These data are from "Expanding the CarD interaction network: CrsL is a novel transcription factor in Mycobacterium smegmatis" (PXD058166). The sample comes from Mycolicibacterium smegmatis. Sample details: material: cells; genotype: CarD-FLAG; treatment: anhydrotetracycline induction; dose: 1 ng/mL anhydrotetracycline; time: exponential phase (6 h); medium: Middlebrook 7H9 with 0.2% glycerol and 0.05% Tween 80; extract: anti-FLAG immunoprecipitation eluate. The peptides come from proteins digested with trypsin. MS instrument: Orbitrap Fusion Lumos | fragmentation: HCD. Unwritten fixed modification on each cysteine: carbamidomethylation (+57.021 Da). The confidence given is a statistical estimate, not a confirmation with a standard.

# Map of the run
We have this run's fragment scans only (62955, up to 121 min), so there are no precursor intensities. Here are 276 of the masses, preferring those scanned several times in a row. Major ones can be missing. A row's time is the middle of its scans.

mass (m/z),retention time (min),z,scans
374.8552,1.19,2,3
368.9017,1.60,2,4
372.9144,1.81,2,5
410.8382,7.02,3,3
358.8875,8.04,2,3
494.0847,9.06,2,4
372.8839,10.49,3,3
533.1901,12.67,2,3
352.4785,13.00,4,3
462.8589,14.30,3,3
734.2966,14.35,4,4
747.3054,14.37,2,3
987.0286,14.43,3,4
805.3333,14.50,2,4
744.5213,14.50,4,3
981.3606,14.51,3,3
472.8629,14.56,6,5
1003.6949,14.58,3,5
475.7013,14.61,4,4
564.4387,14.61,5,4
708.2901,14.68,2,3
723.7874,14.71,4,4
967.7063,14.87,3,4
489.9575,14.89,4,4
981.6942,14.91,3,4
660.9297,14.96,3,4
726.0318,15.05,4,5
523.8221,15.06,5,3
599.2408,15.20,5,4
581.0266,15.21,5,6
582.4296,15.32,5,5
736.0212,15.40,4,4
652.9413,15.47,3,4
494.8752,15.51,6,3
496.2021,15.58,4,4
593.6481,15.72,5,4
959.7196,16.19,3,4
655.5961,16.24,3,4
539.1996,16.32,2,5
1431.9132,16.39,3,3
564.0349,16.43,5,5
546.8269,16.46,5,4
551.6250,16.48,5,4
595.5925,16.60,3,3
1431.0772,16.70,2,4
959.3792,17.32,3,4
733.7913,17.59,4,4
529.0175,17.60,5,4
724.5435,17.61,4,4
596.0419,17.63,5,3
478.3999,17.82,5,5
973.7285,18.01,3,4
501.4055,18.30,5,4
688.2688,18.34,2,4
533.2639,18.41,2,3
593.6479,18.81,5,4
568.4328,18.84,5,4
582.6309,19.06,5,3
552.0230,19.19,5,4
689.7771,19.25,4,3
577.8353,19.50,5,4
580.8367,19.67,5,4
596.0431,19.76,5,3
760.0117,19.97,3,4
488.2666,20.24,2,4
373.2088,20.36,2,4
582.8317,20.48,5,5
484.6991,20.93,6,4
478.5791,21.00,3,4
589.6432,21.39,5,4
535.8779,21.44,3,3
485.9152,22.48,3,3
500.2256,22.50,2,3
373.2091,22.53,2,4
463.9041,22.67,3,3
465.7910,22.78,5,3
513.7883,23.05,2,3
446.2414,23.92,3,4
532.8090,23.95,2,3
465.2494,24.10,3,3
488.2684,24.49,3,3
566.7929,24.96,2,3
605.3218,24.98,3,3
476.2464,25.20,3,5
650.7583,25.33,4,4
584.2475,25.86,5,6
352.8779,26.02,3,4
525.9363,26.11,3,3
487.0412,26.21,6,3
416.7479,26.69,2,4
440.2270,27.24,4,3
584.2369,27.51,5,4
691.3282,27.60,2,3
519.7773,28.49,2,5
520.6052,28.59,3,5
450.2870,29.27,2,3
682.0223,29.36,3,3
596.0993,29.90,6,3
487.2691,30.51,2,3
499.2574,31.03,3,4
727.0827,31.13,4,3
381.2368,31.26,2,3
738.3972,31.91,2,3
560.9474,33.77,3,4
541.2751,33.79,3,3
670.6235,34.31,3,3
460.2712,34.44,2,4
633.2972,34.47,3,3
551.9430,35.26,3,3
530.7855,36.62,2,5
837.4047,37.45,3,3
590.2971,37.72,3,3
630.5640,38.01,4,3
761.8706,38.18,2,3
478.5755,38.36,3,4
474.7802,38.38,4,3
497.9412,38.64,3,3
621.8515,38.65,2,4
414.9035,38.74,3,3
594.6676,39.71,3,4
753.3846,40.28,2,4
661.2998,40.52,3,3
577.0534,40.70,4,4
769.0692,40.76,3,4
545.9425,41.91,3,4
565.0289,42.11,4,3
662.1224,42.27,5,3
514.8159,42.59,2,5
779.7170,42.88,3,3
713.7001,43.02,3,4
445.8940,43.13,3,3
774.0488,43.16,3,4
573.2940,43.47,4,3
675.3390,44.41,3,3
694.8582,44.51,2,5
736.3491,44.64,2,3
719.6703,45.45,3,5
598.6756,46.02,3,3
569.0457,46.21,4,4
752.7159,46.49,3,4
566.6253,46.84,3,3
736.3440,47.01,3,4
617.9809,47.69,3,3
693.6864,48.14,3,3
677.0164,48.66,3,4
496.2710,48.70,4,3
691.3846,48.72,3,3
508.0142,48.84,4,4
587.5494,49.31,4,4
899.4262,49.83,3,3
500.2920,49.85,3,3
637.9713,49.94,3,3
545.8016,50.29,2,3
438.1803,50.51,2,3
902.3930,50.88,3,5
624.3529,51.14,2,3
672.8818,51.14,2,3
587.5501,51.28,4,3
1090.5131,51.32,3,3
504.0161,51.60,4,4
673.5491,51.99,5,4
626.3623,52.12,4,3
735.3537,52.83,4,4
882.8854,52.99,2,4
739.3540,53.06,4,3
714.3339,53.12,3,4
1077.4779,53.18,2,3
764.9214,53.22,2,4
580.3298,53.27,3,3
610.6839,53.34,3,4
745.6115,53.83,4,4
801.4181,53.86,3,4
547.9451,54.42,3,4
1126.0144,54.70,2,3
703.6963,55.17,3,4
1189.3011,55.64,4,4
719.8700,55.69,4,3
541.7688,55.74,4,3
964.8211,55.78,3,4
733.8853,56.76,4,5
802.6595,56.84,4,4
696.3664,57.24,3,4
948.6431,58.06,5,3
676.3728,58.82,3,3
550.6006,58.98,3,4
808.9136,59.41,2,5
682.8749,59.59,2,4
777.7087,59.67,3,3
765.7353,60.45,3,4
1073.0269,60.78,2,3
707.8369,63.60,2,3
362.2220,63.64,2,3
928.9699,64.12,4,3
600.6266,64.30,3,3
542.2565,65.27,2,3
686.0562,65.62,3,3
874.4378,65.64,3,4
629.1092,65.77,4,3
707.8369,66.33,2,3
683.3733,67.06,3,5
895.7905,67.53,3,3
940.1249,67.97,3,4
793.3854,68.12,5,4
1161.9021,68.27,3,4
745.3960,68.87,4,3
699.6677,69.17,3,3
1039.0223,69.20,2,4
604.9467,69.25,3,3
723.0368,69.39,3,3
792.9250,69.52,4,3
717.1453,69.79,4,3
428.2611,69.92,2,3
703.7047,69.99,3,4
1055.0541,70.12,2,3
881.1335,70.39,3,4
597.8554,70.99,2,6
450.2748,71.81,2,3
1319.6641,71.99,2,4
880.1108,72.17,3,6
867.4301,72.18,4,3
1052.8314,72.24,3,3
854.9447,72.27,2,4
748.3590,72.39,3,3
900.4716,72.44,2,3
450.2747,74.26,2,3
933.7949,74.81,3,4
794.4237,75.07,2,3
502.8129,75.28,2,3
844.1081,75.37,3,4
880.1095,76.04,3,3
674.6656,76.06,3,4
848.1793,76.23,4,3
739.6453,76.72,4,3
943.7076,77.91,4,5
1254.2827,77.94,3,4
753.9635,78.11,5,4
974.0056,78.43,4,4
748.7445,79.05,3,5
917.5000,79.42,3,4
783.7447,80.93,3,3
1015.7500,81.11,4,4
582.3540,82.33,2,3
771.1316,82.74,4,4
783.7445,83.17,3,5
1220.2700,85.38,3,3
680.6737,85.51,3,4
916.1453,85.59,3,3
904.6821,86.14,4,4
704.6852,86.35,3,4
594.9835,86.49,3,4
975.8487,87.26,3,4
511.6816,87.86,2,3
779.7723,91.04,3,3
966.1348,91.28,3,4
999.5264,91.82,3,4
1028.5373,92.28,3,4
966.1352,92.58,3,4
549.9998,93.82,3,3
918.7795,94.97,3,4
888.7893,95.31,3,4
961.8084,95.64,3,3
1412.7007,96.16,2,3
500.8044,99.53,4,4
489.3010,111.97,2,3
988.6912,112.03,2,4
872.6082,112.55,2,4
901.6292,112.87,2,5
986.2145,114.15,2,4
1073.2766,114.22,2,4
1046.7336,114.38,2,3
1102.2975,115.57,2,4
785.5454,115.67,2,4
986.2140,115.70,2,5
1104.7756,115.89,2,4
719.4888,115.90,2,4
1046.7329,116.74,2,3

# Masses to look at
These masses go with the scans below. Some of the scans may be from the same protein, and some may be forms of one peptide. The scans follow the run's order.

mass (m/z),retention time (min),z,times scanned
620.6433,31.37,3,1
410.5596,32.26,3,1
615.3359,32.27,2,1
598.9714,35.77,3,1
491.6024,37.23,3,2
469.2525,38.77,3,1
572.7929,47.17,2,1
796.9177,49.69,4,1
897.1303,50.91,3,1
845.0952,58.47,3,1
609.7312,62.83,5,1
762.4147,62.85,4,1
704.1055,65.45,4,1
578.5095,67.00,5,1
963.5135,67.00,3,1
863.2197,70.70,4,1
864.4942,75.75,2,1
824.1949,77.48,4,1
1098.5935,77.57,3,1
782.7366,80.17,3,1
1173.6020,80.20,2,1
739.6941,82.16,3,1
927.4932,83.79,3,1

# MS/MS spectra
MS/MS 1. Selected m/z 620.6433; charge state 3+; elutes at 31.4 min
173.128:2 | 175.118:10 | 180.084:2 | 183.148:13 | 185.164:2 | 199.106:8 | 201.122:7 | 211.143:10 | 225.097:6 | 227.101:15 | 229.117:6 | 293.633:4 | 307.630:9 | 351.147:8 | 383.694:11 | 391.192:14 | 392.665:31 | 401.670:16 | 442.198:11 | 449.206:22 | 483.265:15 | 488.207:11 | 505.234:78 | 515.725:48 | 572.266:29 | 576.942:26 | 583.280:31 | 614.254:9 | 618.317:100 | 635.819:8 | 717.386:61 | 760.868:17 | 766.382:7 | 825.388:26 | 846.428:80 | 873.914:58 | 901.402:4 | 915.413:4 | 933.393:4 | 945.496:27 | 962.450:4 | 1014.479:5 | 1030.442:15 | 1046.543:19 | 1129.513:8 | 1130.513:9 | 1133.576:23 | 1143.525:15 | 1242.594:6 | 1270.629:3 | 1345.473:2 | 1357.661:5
Interpreted peaks: 175.12 y1 +R, 391.19 y3 +SE, 505.23 y4 +N, 618.32 y5 +L, 717.39 y6 +V, 846.43 y7 +E, 945.50 y8 +V, 1046.54 y9 +T, 1133.58 y10 +S, 1270.63 y11 +H, 635.82 y11 2+, 1357.66 y12 +S, 760.87 y13 2+ +Y, 825.39 y14 2+ +E, 873.91 y15 2+ +P, 211.14 b2 +LP, 915.41 b8, 1014.48 b9 +V, 1143.53 b10 +E, 572.27 b10 2+, 1242.59 b11 +V, 488.21 y4-NH3, 449.21 b8-H2O 2+, 183.15 a2, 173.13 internal-TV-CO, 199.11 internal-PE-CO, 201.12 internal-TV, 225.10 internal-SH, 227.10 internal-PE, 229.12 internal-VE, 614.25 internal-PEYSH
Candidates:
  LPEYSHSTVEVLNSER 0.99

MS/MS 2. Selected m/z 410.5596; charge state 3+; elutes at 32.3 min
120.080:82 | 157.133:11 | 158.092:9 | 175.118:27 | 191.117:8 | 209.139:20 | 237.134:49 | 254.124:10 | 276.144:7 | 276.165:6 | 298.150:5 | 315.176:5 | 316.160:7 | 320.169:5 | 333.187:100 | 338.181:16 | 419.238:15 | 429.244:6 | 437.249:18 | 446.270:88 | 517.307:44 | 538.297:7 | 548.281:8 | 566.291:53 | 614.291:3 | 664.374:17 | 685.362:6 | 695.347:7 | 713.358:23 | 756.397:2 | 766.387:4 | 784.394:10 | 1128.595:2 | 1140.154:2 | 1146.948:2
Interpreted peaks: 175.12 y1 +R, 276.17 y2 +T, 333.19 y3 +G, 446.27 y4 +L, 517.31 y5 +A, 664.37 y6 +F, 237.13 b2 +HV, 338.18 b3 +T, 437.25 b4 +V, 566.29 b5 +E, 713.36 b6 +F, 784.39 b7 +A, 158.09 y1-NH3, 315.18 y3-H2O, 316.16 y3-NH3, 429.24 y4-NH3, 320.17 b3-H2O, 419.24 b4-H2O, 548.28 b5-H2O, 695.35 b6-H2O, 766.39 b7-H2O, 209.14 a2, 538.30 a5, 685.36 a6, 756.40 a7, 120.08 imm F
Candidates:
  HVTVEFALGTR 0.99

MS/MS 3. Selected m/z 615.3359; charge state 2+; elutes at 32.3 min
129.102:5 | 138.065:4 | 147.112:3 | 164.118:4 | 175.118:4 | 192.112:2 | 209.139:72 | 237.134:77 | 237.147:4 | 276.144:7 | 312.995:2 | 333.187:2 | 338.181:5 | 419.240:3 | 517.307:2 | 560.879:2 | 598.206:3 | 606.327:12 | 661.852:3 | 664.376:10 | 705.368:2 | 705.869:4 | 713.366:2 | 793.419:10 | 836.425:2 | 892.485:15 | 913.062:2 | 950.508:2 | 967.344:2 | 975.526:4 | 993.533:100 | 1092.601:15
The same neutral mass as scan 2, at another charge and at about the same time. Shared peaks include scan 2's b2, b3, b6, y1, y3, y5 and y6.
Interpreted peaks: 175.12 y1 +R, 333.19 y3 +GT, 517.31 y5 +AL, 664.38 y6 +F, 793.42 y7 +E, 892.49 y8 +V, 993.53 y9 +T, 1092.60 y10 +V, 237.13 b2 +HV, 338.18 b3 +T, 713.37 b6 +VEF, 975.53 y9-H2O, 419.24 b4-H2O, 209.14 a2, 606.33 prec-H2O 2+
Candidates:
  HVTVEFALGTR 0.99

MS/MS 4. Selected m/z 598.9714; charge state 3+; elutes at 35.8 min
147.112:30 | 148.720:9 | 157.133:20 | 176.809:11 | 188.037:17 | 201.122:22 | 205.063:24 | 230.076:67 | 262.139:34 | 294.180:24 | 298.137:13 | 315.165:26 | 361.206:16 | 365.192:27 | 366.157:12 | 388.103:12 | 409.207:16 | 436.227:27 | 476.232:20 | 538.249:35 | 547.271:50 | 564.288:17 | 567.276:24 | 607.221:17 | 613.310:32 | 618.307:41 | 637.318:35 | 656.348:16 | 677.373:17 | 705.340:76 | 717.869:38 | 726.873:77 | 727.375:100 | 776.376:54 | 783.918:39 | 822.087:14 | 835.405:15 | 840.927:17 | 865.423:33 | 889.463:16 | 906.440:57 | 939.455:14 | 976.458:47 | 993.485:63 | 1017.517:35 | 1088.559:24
Interpreted peaks: 147.11 y1 +K, 262.14 y2 +D, 361.21 y3 +V, 476.23 y4 +D, 547.27 y5 +A, 618.31 y6 +A, 705.34 y7 +S, 776.38 y8 +A, 889.46 y9 +L, 1017.52 y11 +GA, 1088.56 y12 +A, 613.31 y13 2+ +H, 726.87 y16 2+ +GGL, 840.93 y18 2+ +DL, 230.08 b3 +GGD, 835.41 b10, 906.44 b11 +A, 436.23 y9-H2O 2+, 717.87 y16-H2O 2+, 365.19 internal-GGLH, 727.38 y16 2+ isotope
Candidates:
  GGDLGGLHAGALASAADVDK 0.99
Probably co-isolated: GM(ox)QDLVEDFK, 2+, precursor 599.28. Ions: 205.06 b2, 294.18 y2, 409.21 y3, 538.25 y4, 637.32 y5, 865.42 y7, 993.49 y8

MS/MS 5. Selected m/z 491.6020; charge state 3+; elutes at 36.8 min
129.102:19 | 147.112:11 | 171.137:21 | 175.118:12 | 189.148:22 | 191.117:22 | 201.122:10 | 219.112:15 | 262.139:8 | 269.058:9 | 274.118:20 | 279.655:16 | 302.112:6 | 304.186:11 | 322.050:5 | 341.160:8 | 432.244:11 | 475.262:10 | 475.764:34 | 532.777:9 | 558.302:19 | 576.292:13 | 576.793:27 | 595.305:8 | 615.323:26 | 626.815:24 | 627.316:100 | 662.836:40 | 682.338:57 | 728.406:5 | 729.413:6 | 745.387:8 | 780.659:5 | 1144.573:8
Interpreted peaks: 147.11 y1 +K, 558.30 y5, 279.66 y5 2+, 615.32 y6 +G, 728.41 y7 +L, 1144.57 y10 +TWE, 201.12 b2 +VT, 745.39 b6, 129.10 y1-H2O
Candidates:
  VTKTWELGPGWAK 0.99

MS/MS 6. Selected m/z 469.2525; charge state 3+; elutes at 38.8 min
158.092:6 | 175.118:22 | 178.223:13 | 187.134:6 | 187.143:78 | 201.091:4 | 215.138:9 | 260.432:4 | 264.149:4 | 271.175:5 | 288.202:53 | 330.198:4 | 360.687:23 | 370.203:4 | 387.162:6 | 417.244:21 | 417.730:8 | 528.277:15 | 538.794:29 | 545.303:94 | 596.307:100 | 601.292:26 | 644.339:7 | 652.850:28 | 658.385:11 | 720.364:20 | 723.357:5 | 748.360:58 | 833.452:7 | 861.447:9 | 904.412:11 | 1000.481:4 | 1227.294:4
Interpreted peaks: 175.12 y1 +R, 288.20 y2 +I, 417.24 y3 +E, 545.30 y4 +Q, 658.39 y5 +I, 538.79 y8 2+ +RDF, 596.31 y9 2+ +D, 652.85 y10 2+ +L, 215.14 b2 +TL, 601.29 b5 +DRD, 748.36 b6 +F, 861.45 b7 +I, 158.09 y1-NH3, 271.18 y2-NH3, 528.28 y4-NH3, 264.15 y4-H2O 2+, 644.34 y10-NH3 2+, 187.14 a2, 720.36 a6, 833.45 a7, 387.16 internal-DRD
Candidates:
  TLDRDFIQEIR 0.99

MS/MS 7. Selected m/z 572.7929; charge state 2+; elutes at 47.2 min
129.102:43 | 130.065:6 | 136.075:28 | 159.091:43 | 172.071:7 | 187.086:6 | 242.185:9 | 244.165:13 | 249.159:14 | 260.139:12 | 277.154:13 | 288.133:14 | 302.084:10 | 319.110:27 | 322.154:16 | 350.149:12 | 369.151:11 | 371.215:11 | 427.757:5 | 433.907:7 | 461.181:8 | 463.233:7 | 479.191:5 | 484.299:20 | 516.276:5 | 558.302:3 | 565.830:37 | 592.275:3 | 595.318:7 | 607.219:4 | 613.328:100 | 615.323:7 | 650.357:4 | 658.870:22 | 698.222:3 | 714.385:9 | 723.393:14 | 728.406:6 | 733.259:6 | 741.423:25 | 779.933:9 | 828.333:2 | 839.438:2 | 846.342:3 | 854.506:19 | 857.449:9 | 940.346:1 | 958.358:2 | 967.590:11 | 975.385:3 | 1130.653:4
Relative to scan 5, the neutral mass is about 328.21 Da lighter. Shared peaks include scan 5's y5, y6 and y7.
Interpreted peaks: 558.30 y5, 615.32 y6 +G, 728.41 y7 +L, 857.45 y8 +E, 288.13 b2 +TW, 129.10 y1-H2O, 839.44 y8-H2O, 260.14 a2, 159.09 imm W
Candidates:
  TWELGPGWAK 0.90

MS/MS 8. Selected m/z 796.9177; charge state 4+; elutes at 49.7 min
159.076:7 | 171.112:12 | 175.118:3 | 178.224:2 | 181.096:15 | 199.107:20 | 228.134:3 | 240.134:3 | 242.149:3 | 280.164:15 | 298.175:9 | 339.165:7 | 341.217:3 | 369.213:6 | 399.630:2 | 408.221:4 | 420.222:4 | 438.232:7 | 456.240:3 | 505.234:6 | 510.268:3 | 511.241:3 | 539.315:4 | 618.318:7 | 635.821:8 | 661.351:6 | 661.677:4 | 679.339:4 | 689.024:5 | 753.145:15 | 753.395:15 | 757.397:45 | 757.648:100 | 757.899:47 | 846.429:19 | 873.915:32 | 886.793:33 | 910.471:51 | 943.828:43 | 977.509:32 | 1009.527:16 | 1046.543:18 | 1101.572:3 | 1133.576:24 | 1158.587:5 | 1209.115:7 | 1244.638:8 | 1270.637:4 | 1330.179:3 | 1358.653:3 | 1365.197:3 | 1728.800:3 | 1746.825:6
Against scan 1, this peptide measures about 1324.73 Da heavier. The peaks in common include scan 1's y4, y5, y7, y9, y10, y11, y11 2+ and y15 2+.
Interpreted peaks: 175.12 y1 +R, 505.23 y4 +NSE, 618.32 y5 +L, 846.43 y7 +EV, 1046.54 y9 +TV, 1133.58 y10 +S, 1270.64 y11 +H, 635.82 y11 2+, 679.34 y12 2+ +S, 1746.83 y15 +PEY, 873.92 y15 2+, 1101.57 y19 2+, 1158.59 y20 2+ +N, 1209.12 y21 2+ +T, 1244.64 y22 2+ +A, 886.79 y24 3+ +GL, 1365.20 y25 2+ +A, 910.47 y25 3+, 1009.53 y28 3+ +PTV, 757.40 y28 4+, 159.08 b2 +SA, 456.24 b5 +PTV, 1728.80 y15-H2O, 339.17 b4-H2O, 438.23 b5-H2O, 228.13 a3, 171.11 internal-VA, 181.10 internal-PT-H2O, 199.11 internal-PT, 242.15 internal-AGL, 280.16 internal-PTV-H2O, 298.18 internal-PTV, 341.22 internal-VAGL, 369.21 internal-APTV, 539.32 internal-PTVAGL, 757.65 y28 4+ isotope, 757.90 y28 4+ 2nd isotope
Candidates:
  SAPTVAGLATNTLKLPEYSHSTVEVLNSER 0.99

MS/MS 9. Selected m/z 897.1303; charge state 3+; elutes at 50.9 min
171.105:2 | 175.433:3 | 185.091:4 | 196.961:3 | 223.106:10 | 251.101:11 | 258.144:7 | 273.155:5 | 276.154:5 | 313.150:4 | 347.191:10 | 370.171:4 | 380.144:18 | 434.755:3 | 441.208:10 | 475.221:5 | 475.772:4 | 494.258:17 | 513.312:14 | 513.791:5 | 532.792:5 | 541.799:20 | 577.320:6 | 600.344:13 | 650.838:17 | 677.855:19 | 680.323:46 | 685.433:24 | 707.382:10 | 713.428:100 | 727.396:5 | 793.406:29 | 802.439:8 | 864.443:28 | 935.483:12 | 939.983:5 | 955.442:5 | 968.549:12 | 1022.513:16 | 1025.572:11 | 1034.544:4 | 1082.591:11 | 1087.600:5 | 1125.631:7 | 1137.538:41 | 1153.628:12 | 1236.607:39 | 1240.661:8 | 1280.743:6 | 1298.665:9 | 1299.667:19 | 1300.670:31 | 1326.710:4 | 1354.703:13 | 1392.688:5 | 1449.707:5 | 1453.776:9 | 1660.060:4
Interpreted peaks: 276.15 y2 +EK, 347.19 y3 +A, 494.26 y4 +F, 680.32 y6 +GE, 793.41 y7 +L, 864.44 y8 +A, 935.48 y9 +A, 1022.51 y10 +S, 1137.54 y11 +D, 1236.61 y12 +V, 1392.69 y14 +GV, 1449.71 y15 +G, 513.31 b5, 600.34 b6 +S, 713.43 b7 +L, 968.55 b10 +PSA, 1025.57 b11 +G, 1082.59 b12 +G, 541.80 b12 2+, 1153.63 b13 +A, 577.32 b13 2+, 1240.66 b14 +S, 1354.70 b16 +GG, 677.86 b16 2+, 1453.78 b17 +V, 727.40 b17 2+, 258.14 y2-H2O, 475.77 b10-H2O 2+, 532.79 b12-H2O 2+, 939.98 b22-H2O 2+, 685.43 a7, 1125.63 a13, 1326.71 a16, 185.09 internal-PS, 313.15 internal-PSAG, 370.17 internal-PSAGG, 441.21 internal-PSAGGA
Candidates:
  RGISVSLPSAGGASGGVVDSAALGEFAEK 0.99

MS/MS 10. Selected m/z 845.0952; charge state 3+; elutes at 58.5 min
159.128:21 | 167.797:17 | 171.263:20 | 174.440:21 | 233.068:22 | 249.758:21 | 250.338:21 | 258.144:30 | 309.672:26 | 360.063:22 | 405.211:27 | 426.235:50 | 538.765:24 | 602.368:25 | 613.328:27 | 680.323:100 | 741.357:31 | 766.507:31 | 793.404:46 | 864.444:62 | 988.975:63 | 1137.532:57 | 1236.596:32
Relative to scan 9, this peptide measures about 156.11 Da lighter. The peaks in common include scan 9's y6, y7, y8, y11 and y12.
Interpreted peaks: 680.32 y6, 793.40 y7 +L, 864.44 y8 +A, 1137.53 y11 +DSA, 1236.60 y12 +V, 988.98 y22 2+, 258.14 b3 +GIS, 426.24 b5-H2O
Candidates:
  GISVSLPSAGGASGGVVDSAALGEFAEK 0.90

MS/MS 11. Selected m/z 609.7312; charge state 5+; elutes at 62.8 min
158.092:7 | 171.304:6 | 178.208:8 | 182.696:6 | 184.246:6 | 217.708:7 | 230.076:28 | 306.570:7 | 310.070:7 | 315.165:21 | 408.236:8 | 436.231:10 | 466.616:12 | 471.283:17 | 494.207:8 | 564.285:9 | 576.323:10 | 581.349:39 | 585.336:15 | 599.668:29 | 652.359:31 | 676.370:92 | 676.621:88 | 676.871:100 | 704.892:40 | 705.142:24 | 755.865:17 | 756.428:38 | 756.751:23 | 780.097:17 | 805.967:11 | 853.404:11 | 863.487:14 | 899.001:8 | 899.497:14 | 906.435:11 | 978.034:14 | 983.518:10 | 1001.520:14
Interpreted peaks: 471.28 y10 2+, 585.34 y12 2+ +ID, 756.43 y15 2+ +DKV, 805.97 y16 2+ +V, 863.49 y17 2+ +D, 899.00 y18 2+ +A, 599.67 y18 3+, 978.03 y20 2+ +SA, 652.36 y20 3+, 780.10 y25 3+, 230.08 b3 +GGD, 906.44 b11, 158.09 y1-NH3, 1001.52 b12-H2O, 899.50 y18 2+ isotope
Candidates:
  GGDLGGLHAGALASAADVDKVIDGAVAAVAARR 0.90

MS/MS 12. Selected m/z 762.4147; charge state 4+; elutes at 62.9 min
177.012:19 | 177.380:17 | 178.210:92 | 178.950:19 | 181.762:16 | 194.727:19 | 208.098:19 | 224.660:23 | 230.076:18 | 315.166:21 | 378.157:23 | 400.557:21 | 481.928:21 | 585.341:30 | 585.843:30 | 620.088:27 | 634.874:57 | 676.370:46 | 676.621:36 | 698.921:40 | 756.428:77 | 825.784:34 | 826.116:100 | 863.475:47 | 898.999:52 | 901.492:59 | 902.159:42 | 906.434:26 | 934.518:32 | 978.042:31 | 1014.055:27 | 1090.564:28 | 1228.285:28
Interpreted peaks: 585.34 y12 2+, 634.87 y13 2+ +V, 698.92 y14 2+ +K, 756.43 y15 2+ +D, 863.48 y17 2+ +DV, 899.00 y18 2+ +A, 934.52 y19 2+ +A, 978.04 y20 2+ +S, 825.78 y26 3+, 901.49 y29 3+ +GGL, 230.08 b3 +GGD, 906.43 b11, 1090.56 b13 +LA, 585.84 y12 2+ isotope, 826.12 y26 3+ isotope
Candidates:
  GGDLGGLHAGALASAADVDKVIDGAVAAVAARR via the M+2 peak 0.90

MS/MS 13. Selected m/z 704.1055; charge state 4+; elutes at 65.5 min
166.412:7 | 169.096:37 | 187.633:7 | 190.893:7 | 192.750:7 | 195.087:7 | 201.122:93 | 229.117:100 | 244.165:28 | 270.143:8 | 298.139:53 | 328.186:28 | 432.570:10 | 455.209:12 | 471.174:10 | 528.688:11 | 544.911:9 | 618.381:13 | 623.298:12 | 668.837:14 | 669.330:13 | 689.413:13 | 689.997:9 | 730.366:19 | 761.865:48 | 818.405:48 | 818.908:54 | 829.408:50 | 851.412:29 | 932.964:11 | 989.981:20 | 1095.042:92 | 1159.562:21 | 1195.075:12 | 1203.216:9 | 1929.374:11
Interpreted peaks: 244.17 y2 +PK, 668.84 y10 2+, 761.87 y12 2+ +AD, 818.41 y13 2+ +L, 989.98 y16 2+ +DEV, 1095.04 y18 2+ +PL, 730.37 y18 3+, 1159.56 y19 2+ +E, 1195.08 y20 2+ +A, 829.41 y21 3+ +P, 229.12 b2 +DL, 328.19 b3 +V, 201.12 a2, 169.10 internal-PA, 298.14 internal-PAE, 455.21 internal-EPLD, 623.30 internal-PAEPLD, 818.91 y13 2+ isotope
Candidates:
  DLVPAEPLDEVLADYDTWRNEKPK 0.90

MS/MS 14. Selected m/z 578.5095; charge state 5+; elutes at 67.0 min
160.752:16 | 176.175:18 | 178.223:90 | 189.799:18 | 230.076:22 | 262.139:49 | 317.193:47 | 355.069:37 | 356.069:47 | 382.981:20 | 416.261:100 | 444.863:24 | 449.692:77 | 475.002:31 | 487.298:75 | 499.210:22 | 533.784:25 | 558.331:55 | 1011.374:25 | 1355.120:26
Interpreted peaks: 317.19 y3 +AAR, 416.26 y4 +V, 487.30 y5 +A, 558.33 y6 +A, 230.08 b3 +GGD
Candidates:
  GGDLGGLHAGALASAADVDKVIDGAVAAVAAR 0.60

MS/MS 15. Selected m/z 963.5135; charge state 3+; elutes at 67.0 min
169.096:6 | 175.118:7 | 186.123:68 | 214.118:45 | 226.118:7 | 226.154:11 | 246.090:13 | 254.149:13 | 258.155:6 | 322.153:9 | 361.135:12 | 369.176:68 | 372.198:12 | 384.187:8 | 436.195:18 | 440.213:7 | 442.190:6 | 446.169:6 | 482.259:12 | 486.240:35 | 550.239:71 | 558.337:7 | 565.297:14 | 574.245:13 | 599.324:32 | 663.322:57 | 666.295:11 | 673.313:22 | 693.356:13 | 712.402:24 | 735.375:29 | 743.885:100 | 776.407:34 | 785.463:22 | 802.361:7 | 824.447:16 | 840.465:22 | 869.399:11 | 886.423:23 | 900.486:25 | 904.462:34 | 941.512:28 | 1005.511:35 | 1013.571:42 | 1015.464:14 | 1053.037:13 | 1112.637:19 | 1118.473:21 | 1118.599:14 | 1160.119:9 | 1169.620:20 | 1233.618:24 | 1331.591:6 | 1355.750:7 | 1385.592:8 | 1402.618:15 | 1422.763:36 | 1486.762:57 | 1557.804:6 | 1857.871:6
Interpreted peaks: 175.12 y1 +R, 558.34 y6, 785.46 y9 +GAV, 900.49 y10 +D, 1013.57 y11 +I, 1112.64 y12 +V, 1355.75 y14 +DK, 1160.12 y25 2+
Candidates:
  GGDLGGLHAGALASAADVDKVIDGAVAAVAAR 0.90

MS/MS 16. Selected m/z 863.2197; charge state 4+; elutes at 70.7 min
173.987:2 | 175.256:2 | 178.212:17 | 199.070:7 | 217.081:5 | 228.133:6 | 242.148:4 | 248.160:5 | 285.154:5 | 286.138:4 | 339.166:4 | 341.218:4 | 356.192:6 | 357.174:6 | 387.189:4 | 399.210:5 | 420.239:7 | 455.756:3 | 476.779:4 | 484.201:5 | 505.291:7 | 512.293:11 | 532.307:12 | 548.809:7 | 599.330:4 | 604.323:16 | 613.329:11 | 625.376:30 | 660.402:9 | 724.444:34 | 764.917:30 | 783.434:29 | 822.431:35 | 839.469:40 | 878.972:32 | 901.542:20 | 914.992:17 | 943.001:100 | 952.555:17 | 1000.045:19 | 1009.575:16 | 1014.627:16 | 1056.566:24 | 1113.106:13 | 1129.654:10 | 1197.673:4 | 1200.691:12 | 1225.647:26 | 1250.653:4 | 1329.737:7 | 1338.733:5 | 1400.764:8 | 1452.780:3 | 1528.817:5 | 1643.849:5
Interpreted peaks: 248.16 y2 +TK, 532.31 y5 +GQV, 660.40 y6 +K, 901.54 y9 +GAL, 1014.63 y10 +L, 1129.65 y11 +D, 1200.69 y12 +A, 1329.74 y13 +E, 1400.76 y14 +A, 1528.82 y16 +GA, 764.92 y16 2+, 1643.85 y17 +D, 822.43 y17 2+, 878.97 y18 2+ +I, 943.00 y20 2+ +GA, 1056.57 y22 2+ +NL, 1113.11 y23 2+ +L, 399.21 b3 +RNQ, 512.29 b4 +L, 625.38 b5 +L, 724.44 b6 +V, 839.47 b7 +D, 420.24 b7 2+, 952.56 b8 +L, 476.78 b8 2+, 1009.58 b9 +G, 505.29 b9 2+, 548.81 b10 2+ +S, 1225.65 b11 +E, 613.33 b11 2+, 1338.73 b12 +L, 1452.78 b13 +N, 783.43 b14 2+ +L, 604.32 b11-H2O 2+, 199.07 internal-SE-H2O, 217.08 internal-SE, 228.13 internal-LN, 242.15 internal-QL, 285.15 internal-NLG, 286.14 internal-DLG, 339.17 internal-ELN-H2O, 341.22 internal-LNL, 356.19 internal-NQL, 357.17 internal-ELN, 387.19 internal-LGSE
Candidates:
  RNQLLVDLGSELNLGAIDGAAEADLGALKGQVTK 0.99

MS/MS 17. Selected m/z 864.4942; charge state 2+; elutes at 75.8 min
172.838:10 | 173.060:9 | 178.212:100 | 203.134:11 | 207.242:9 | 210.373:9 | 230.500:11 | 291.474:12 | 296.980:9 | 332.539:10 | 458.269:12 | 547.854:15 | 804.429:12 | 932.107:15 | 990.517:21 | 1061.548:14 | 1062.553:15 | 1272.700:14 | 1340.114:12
Interpreted peaks: 458.27 y4, 804.43 y7 +QFA, 990.52 y8 +W, 1061.55 y9 +A, 1062.55 y9 isotope
Candidates:
  VVIELLAWQFASPVR 0.90

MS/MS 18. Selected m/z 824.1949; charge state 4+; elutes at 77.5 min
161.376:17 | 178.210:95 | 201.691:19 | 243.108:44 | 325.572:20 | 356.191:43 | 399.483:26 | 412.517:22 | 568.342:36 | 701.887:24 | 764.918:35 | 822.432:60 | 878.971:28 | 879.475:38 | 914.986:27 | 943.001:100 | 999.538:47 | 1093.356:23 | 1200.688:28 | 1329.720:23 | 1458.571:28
Against scan 16, this peptide measures about 156.10 Da lighter. Shared peaks include that scan's y12, y13, y16 2+, y17 2+, y18 2+ and y20 2+. Shifted by that mass: scan 16's b3 to 243.11 (b2 here), b4 to 356.19 (b3 here), b6 to 568.34 (b5 here).
Interpreted peaks: 1200.69 y12, 1329.72 y13 +E, 764.92 y16 2+ +GAA, 822.43 y17 2+ +D, 878.97 y18 2+ +I, 943.00 y20 2+ +GA, 999.54 y21 2+ +L, 243.11 b2 +NQ, 356.19 b3 +L, 568.34 b5 +LV, 879.48 y18 2+ isotope
Candidates:
  NQLLVDLGSELNLGAIDGAAEADLGALKGQVTK 0.90

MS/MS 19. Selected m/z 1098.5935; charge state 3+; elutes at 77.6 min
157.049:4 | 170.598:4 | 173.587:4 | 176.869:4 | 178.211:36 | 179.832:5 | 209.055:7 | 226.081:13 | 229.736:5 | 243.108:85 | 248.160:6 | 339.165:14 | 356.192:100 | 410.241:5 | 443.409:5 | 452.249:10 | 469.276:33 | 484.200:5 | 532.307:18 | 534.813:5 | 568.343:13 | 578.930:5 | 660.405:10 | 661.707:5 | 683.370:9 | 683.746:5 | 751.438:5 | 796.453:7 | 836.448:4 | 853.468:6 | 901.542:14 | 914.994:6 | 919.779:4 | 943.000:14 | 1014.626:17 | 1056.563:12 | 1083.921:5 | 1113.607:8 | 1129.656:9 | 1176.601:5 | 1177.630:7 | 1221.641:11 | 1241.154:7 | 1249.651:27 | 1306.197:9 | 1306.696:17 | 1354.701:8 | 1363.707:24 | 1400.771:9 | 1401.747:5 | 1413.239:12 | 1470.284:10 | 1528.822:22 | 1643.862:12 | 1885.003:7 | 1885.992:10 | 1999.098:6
The same neutral mass as scan 18, at another charge and at about the same time. Recurring here: that scan's b2, b3, b5 and y20 2+.
Interpreted peaks: 248.16 y2 +TK, 532.31 y5 +GQV, 660.41 y6 +K, 901.54 y9 +GAL, 1014.63 y10 +L, 1129.66 y11 +D, 1400.77 y14 +AEA, 1528.82 y16 +GA, 1643.86 y17 +D, 1885.00 y20 +GAI, 943.00 y20 2+, 1056.56 y22 2+ +NL, 1177.63 y24 2+ +EL, 1249.65 y26 2+ +GS, 1306.20 y27 2+ +L, 1363.71 y28 2+ +D, 1413.24 y29 2+ +V, 243.11 b2 +NQ, 356.19 b3 +L, 469.28 b4 +L, 568.34 b5 +V, 683.37 b6 +D, 796.45 b7 +L, 853.47 b8 +G, 1354.70 y28-H2O 2+, 226.08 b2-NH3, 339.17 b3-NH3, 452.25 b4-NH3, 836.45 b8-NH3, 1306.70 y27 2+ isotope, 1885.99 y20 isotope
Candidates:
  NQLLVDLGSELNLGAIDGAAEADLGALKGQVTK 0.99

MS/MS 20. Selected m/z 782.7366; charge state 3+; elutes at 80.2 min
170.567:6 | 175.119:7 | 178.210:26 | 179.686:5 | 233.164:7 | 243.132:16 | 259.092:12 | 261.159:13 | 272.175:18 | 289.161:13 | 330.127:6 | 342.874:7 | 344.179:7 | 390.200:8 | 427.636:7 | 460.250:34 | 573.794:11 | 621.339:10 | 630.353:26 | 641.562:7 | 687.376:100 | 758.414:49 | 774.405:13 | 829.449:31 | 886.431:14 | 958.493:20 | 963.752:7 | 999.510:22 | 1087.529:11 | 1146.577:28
Interpreted peaks: 175.12 y1 +R, 460.25 y4 +GVE, 630.35 y6 +GL, 687.38 y7 +G, 758.41 y8 +A, 829.45 y9 +A, 958.49 y10 +E, 1087.53 y11 +E, 886.43 b7, 999.51 b8 +L, 1146.58 b9 +F, 272.18 a2, 233.16 internal-LF-CO, 243.13 internal-IE, 259.09 internal-EE, 261.16 internal-LF, 330.13 internal-EEA, 344.18 internal-IET, 390.20 internal-FIE
Candidates:
  WIETQDLLFIEEAAGGLGVER 0.99

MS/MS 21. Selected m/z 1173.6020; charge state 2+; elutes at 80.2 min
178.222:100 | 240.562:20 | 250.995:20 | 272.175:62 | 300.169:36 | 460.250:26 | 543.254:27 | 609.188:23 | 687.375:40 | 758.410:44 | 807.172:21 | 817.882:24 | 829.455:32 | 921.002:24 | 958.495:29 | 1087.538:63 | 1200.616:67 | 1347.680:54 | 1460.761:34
The same neutral mass as scan 20, at another charge and at about the same time. Recurring here: that scan's y4, y7, y8, y9, y10 and y11.
Interpreted peaks: 460.25 y4, 687.38 y7 +GGL, 758.41 y8 +A, 829.46 y9 +A, 958.50 y10 +E, 1087.54 y11 +E, 1200.62 y12 +I, 1347.68 y13 +F, 1460.76 y14 +L, 300.17 b2 +WI, 272.18 a2
Candidates:
  WIETQDLLFIEEAAGGLGVER 0.99

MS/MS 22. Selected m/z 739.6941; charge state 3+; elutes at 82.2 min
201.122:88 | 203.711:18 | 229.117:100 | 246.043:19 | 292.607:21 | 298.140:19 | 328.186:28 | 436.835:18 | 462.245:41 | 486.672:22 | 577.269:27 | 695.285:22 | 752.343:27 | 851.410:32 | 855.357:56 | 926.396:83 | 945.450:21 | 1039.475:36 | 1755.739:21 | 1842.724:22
Interpreted peaks: 462.25 y3 +TWR, 577.27 y4 +D, 855.36 y6 +DY, 926.40 y7 +A, 1039.48 y8 +L, 945.45 y16 2+, 229.12 b2 +DL, 328.19 b3 +V, 201.12 a2, 298.14 internal-PAE
Candidates:
  DLVPAEPLDEVLADYDTWR 0.90

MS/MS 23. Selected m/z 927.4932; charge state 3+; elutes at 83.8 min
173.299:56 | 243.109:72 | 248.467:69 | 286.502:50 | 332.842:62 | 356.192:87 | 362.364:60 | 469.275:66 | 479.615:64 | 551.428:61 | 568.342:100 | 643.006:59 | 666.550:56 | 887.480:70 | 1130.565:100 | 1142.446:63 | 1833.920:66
Compared with scan 18, this peptide measures about 513.29 Da lighter. Recurring here: scan 18's b2, b3 and b5.
Interpreted peaks: 887.48 y9, 1130.57 y12 +DGA, 243.11 b2 +NQ, 356.19 b3 +L, 469.28 b4 +L, 568.34 b5 +V
Candidates:
  NQLLVDLGSELNLGAIDGAAEADLGALK 0.60

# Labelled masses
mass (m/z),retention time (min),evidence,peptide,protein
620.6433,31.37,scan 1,LPEYSHSTVEVLNSER,Fatty acid synthase (I7GCU8)
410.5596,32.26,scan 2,HVTVEFALGTR,Fatty acid synthase (I7GCU8)
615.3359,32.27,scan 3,HVTVEFALGTR,Fatty acid synthase (I7GCU8)
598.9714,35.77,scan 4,GGDLGGLHAGALASAADVDK,Fatty acid synthase (I7GCU8)
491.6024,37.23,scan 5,VTKTWELGPGWAK,Fatty acid synthase (I7GCU8)
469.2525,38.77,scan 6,TLDRDFIQEIR,Fatty acid synthase (I7GCU8)
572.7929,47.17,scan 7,TWELGPGWAK,Fatty acid synthase (I7GCU8)
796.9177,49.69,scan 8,SAPTVAGLATNTLKLPEYSHSTVEVLNSER,Fatty acid synthase (I7GCU8)
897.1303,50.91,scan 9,RGISVSLPSAGGASGGVVDSAALGEFAEK,Fatty acid synthase (I7GCU8)
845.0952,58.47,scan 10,GISVSLPSAGGASGGVVDSAALGEFAEK,Fatty acid synthase (I7GCU8)
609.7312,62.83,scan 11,GGDLGGLHAGALASAADVDKVIDGAVAAVAARR,Fatty acid synthase (I7GCU8)
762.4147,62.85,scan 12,GGDLGGLHAGALASAADVDKVIDGAVAAVAARR via the M+2 peak,Fatty acid synthase (I7GCU8)
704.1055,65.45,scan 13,DLVPAEPLDEVLADYDTWRNEKPK,Fatty acid synthase (I7GCU8)
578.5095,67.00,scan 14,GGDLGGLHAGALASAADVDKVIDGAVAAVAAR (uncertain),"Fatty acid synthase (I7GCU8), if the peptide is right"
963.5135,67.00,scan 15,GGDLGGLHAGALASAADVDKVIDGAVAAVAAR,Fatty acid synthase (I7GCU8)
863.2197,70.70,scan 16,RNQLLVDLGSELNLGAIDGAAEADLGALKGQVTK,Fatty acid synthase (I7GCU8)
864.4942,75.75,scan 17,VVIELLAWQFASPVR,Fatty acid synthase (I7GCU8)
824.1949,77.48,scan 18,NQLLVDLGSELNLGAIDGAAEADLGALKGQVTK,Fatty acid synthase (I7GCU8)
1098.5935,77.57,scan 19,NQLLVDLGSELNLGAIDGAAEADLGALKGQVTK,Fatty acid synthase (I7GCU8)
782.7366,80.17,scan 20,WIETQDLLFIEEAAGGLGVER,Fatty acid synthase (I7GCU8)
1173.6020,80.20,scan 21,WIETQDLLFIEEAAGGLGVER,Fatty acid synthase (I7GCU8)
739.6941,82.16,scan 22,DLVPAEPLDEVLADYDTWR,Fatty acid synthase (I7GCU8)
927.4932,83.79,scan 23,NQLLVDLGSELNLGAIDGAAEADLGALK (uncertain),"Fatty acid synthase (I7GCU8), if the peptide is right"

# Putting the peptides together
- Scans 1, 2, 3, 4, 5, 6, 7, 8, 9, 10, 11, 12, 13, 15, 16, 17, 18, 19, 20, 21 and 22: 17 peptides of Fatty acid synthase (MSMEI_4637, I7GCU8). These scans cover residues 1624-1658, 1664-1699, 1707-1736, 1831-1864, 1902-1925 and 1932-1992 of its 3089 residues. Scans 14 and 23 may belong here too.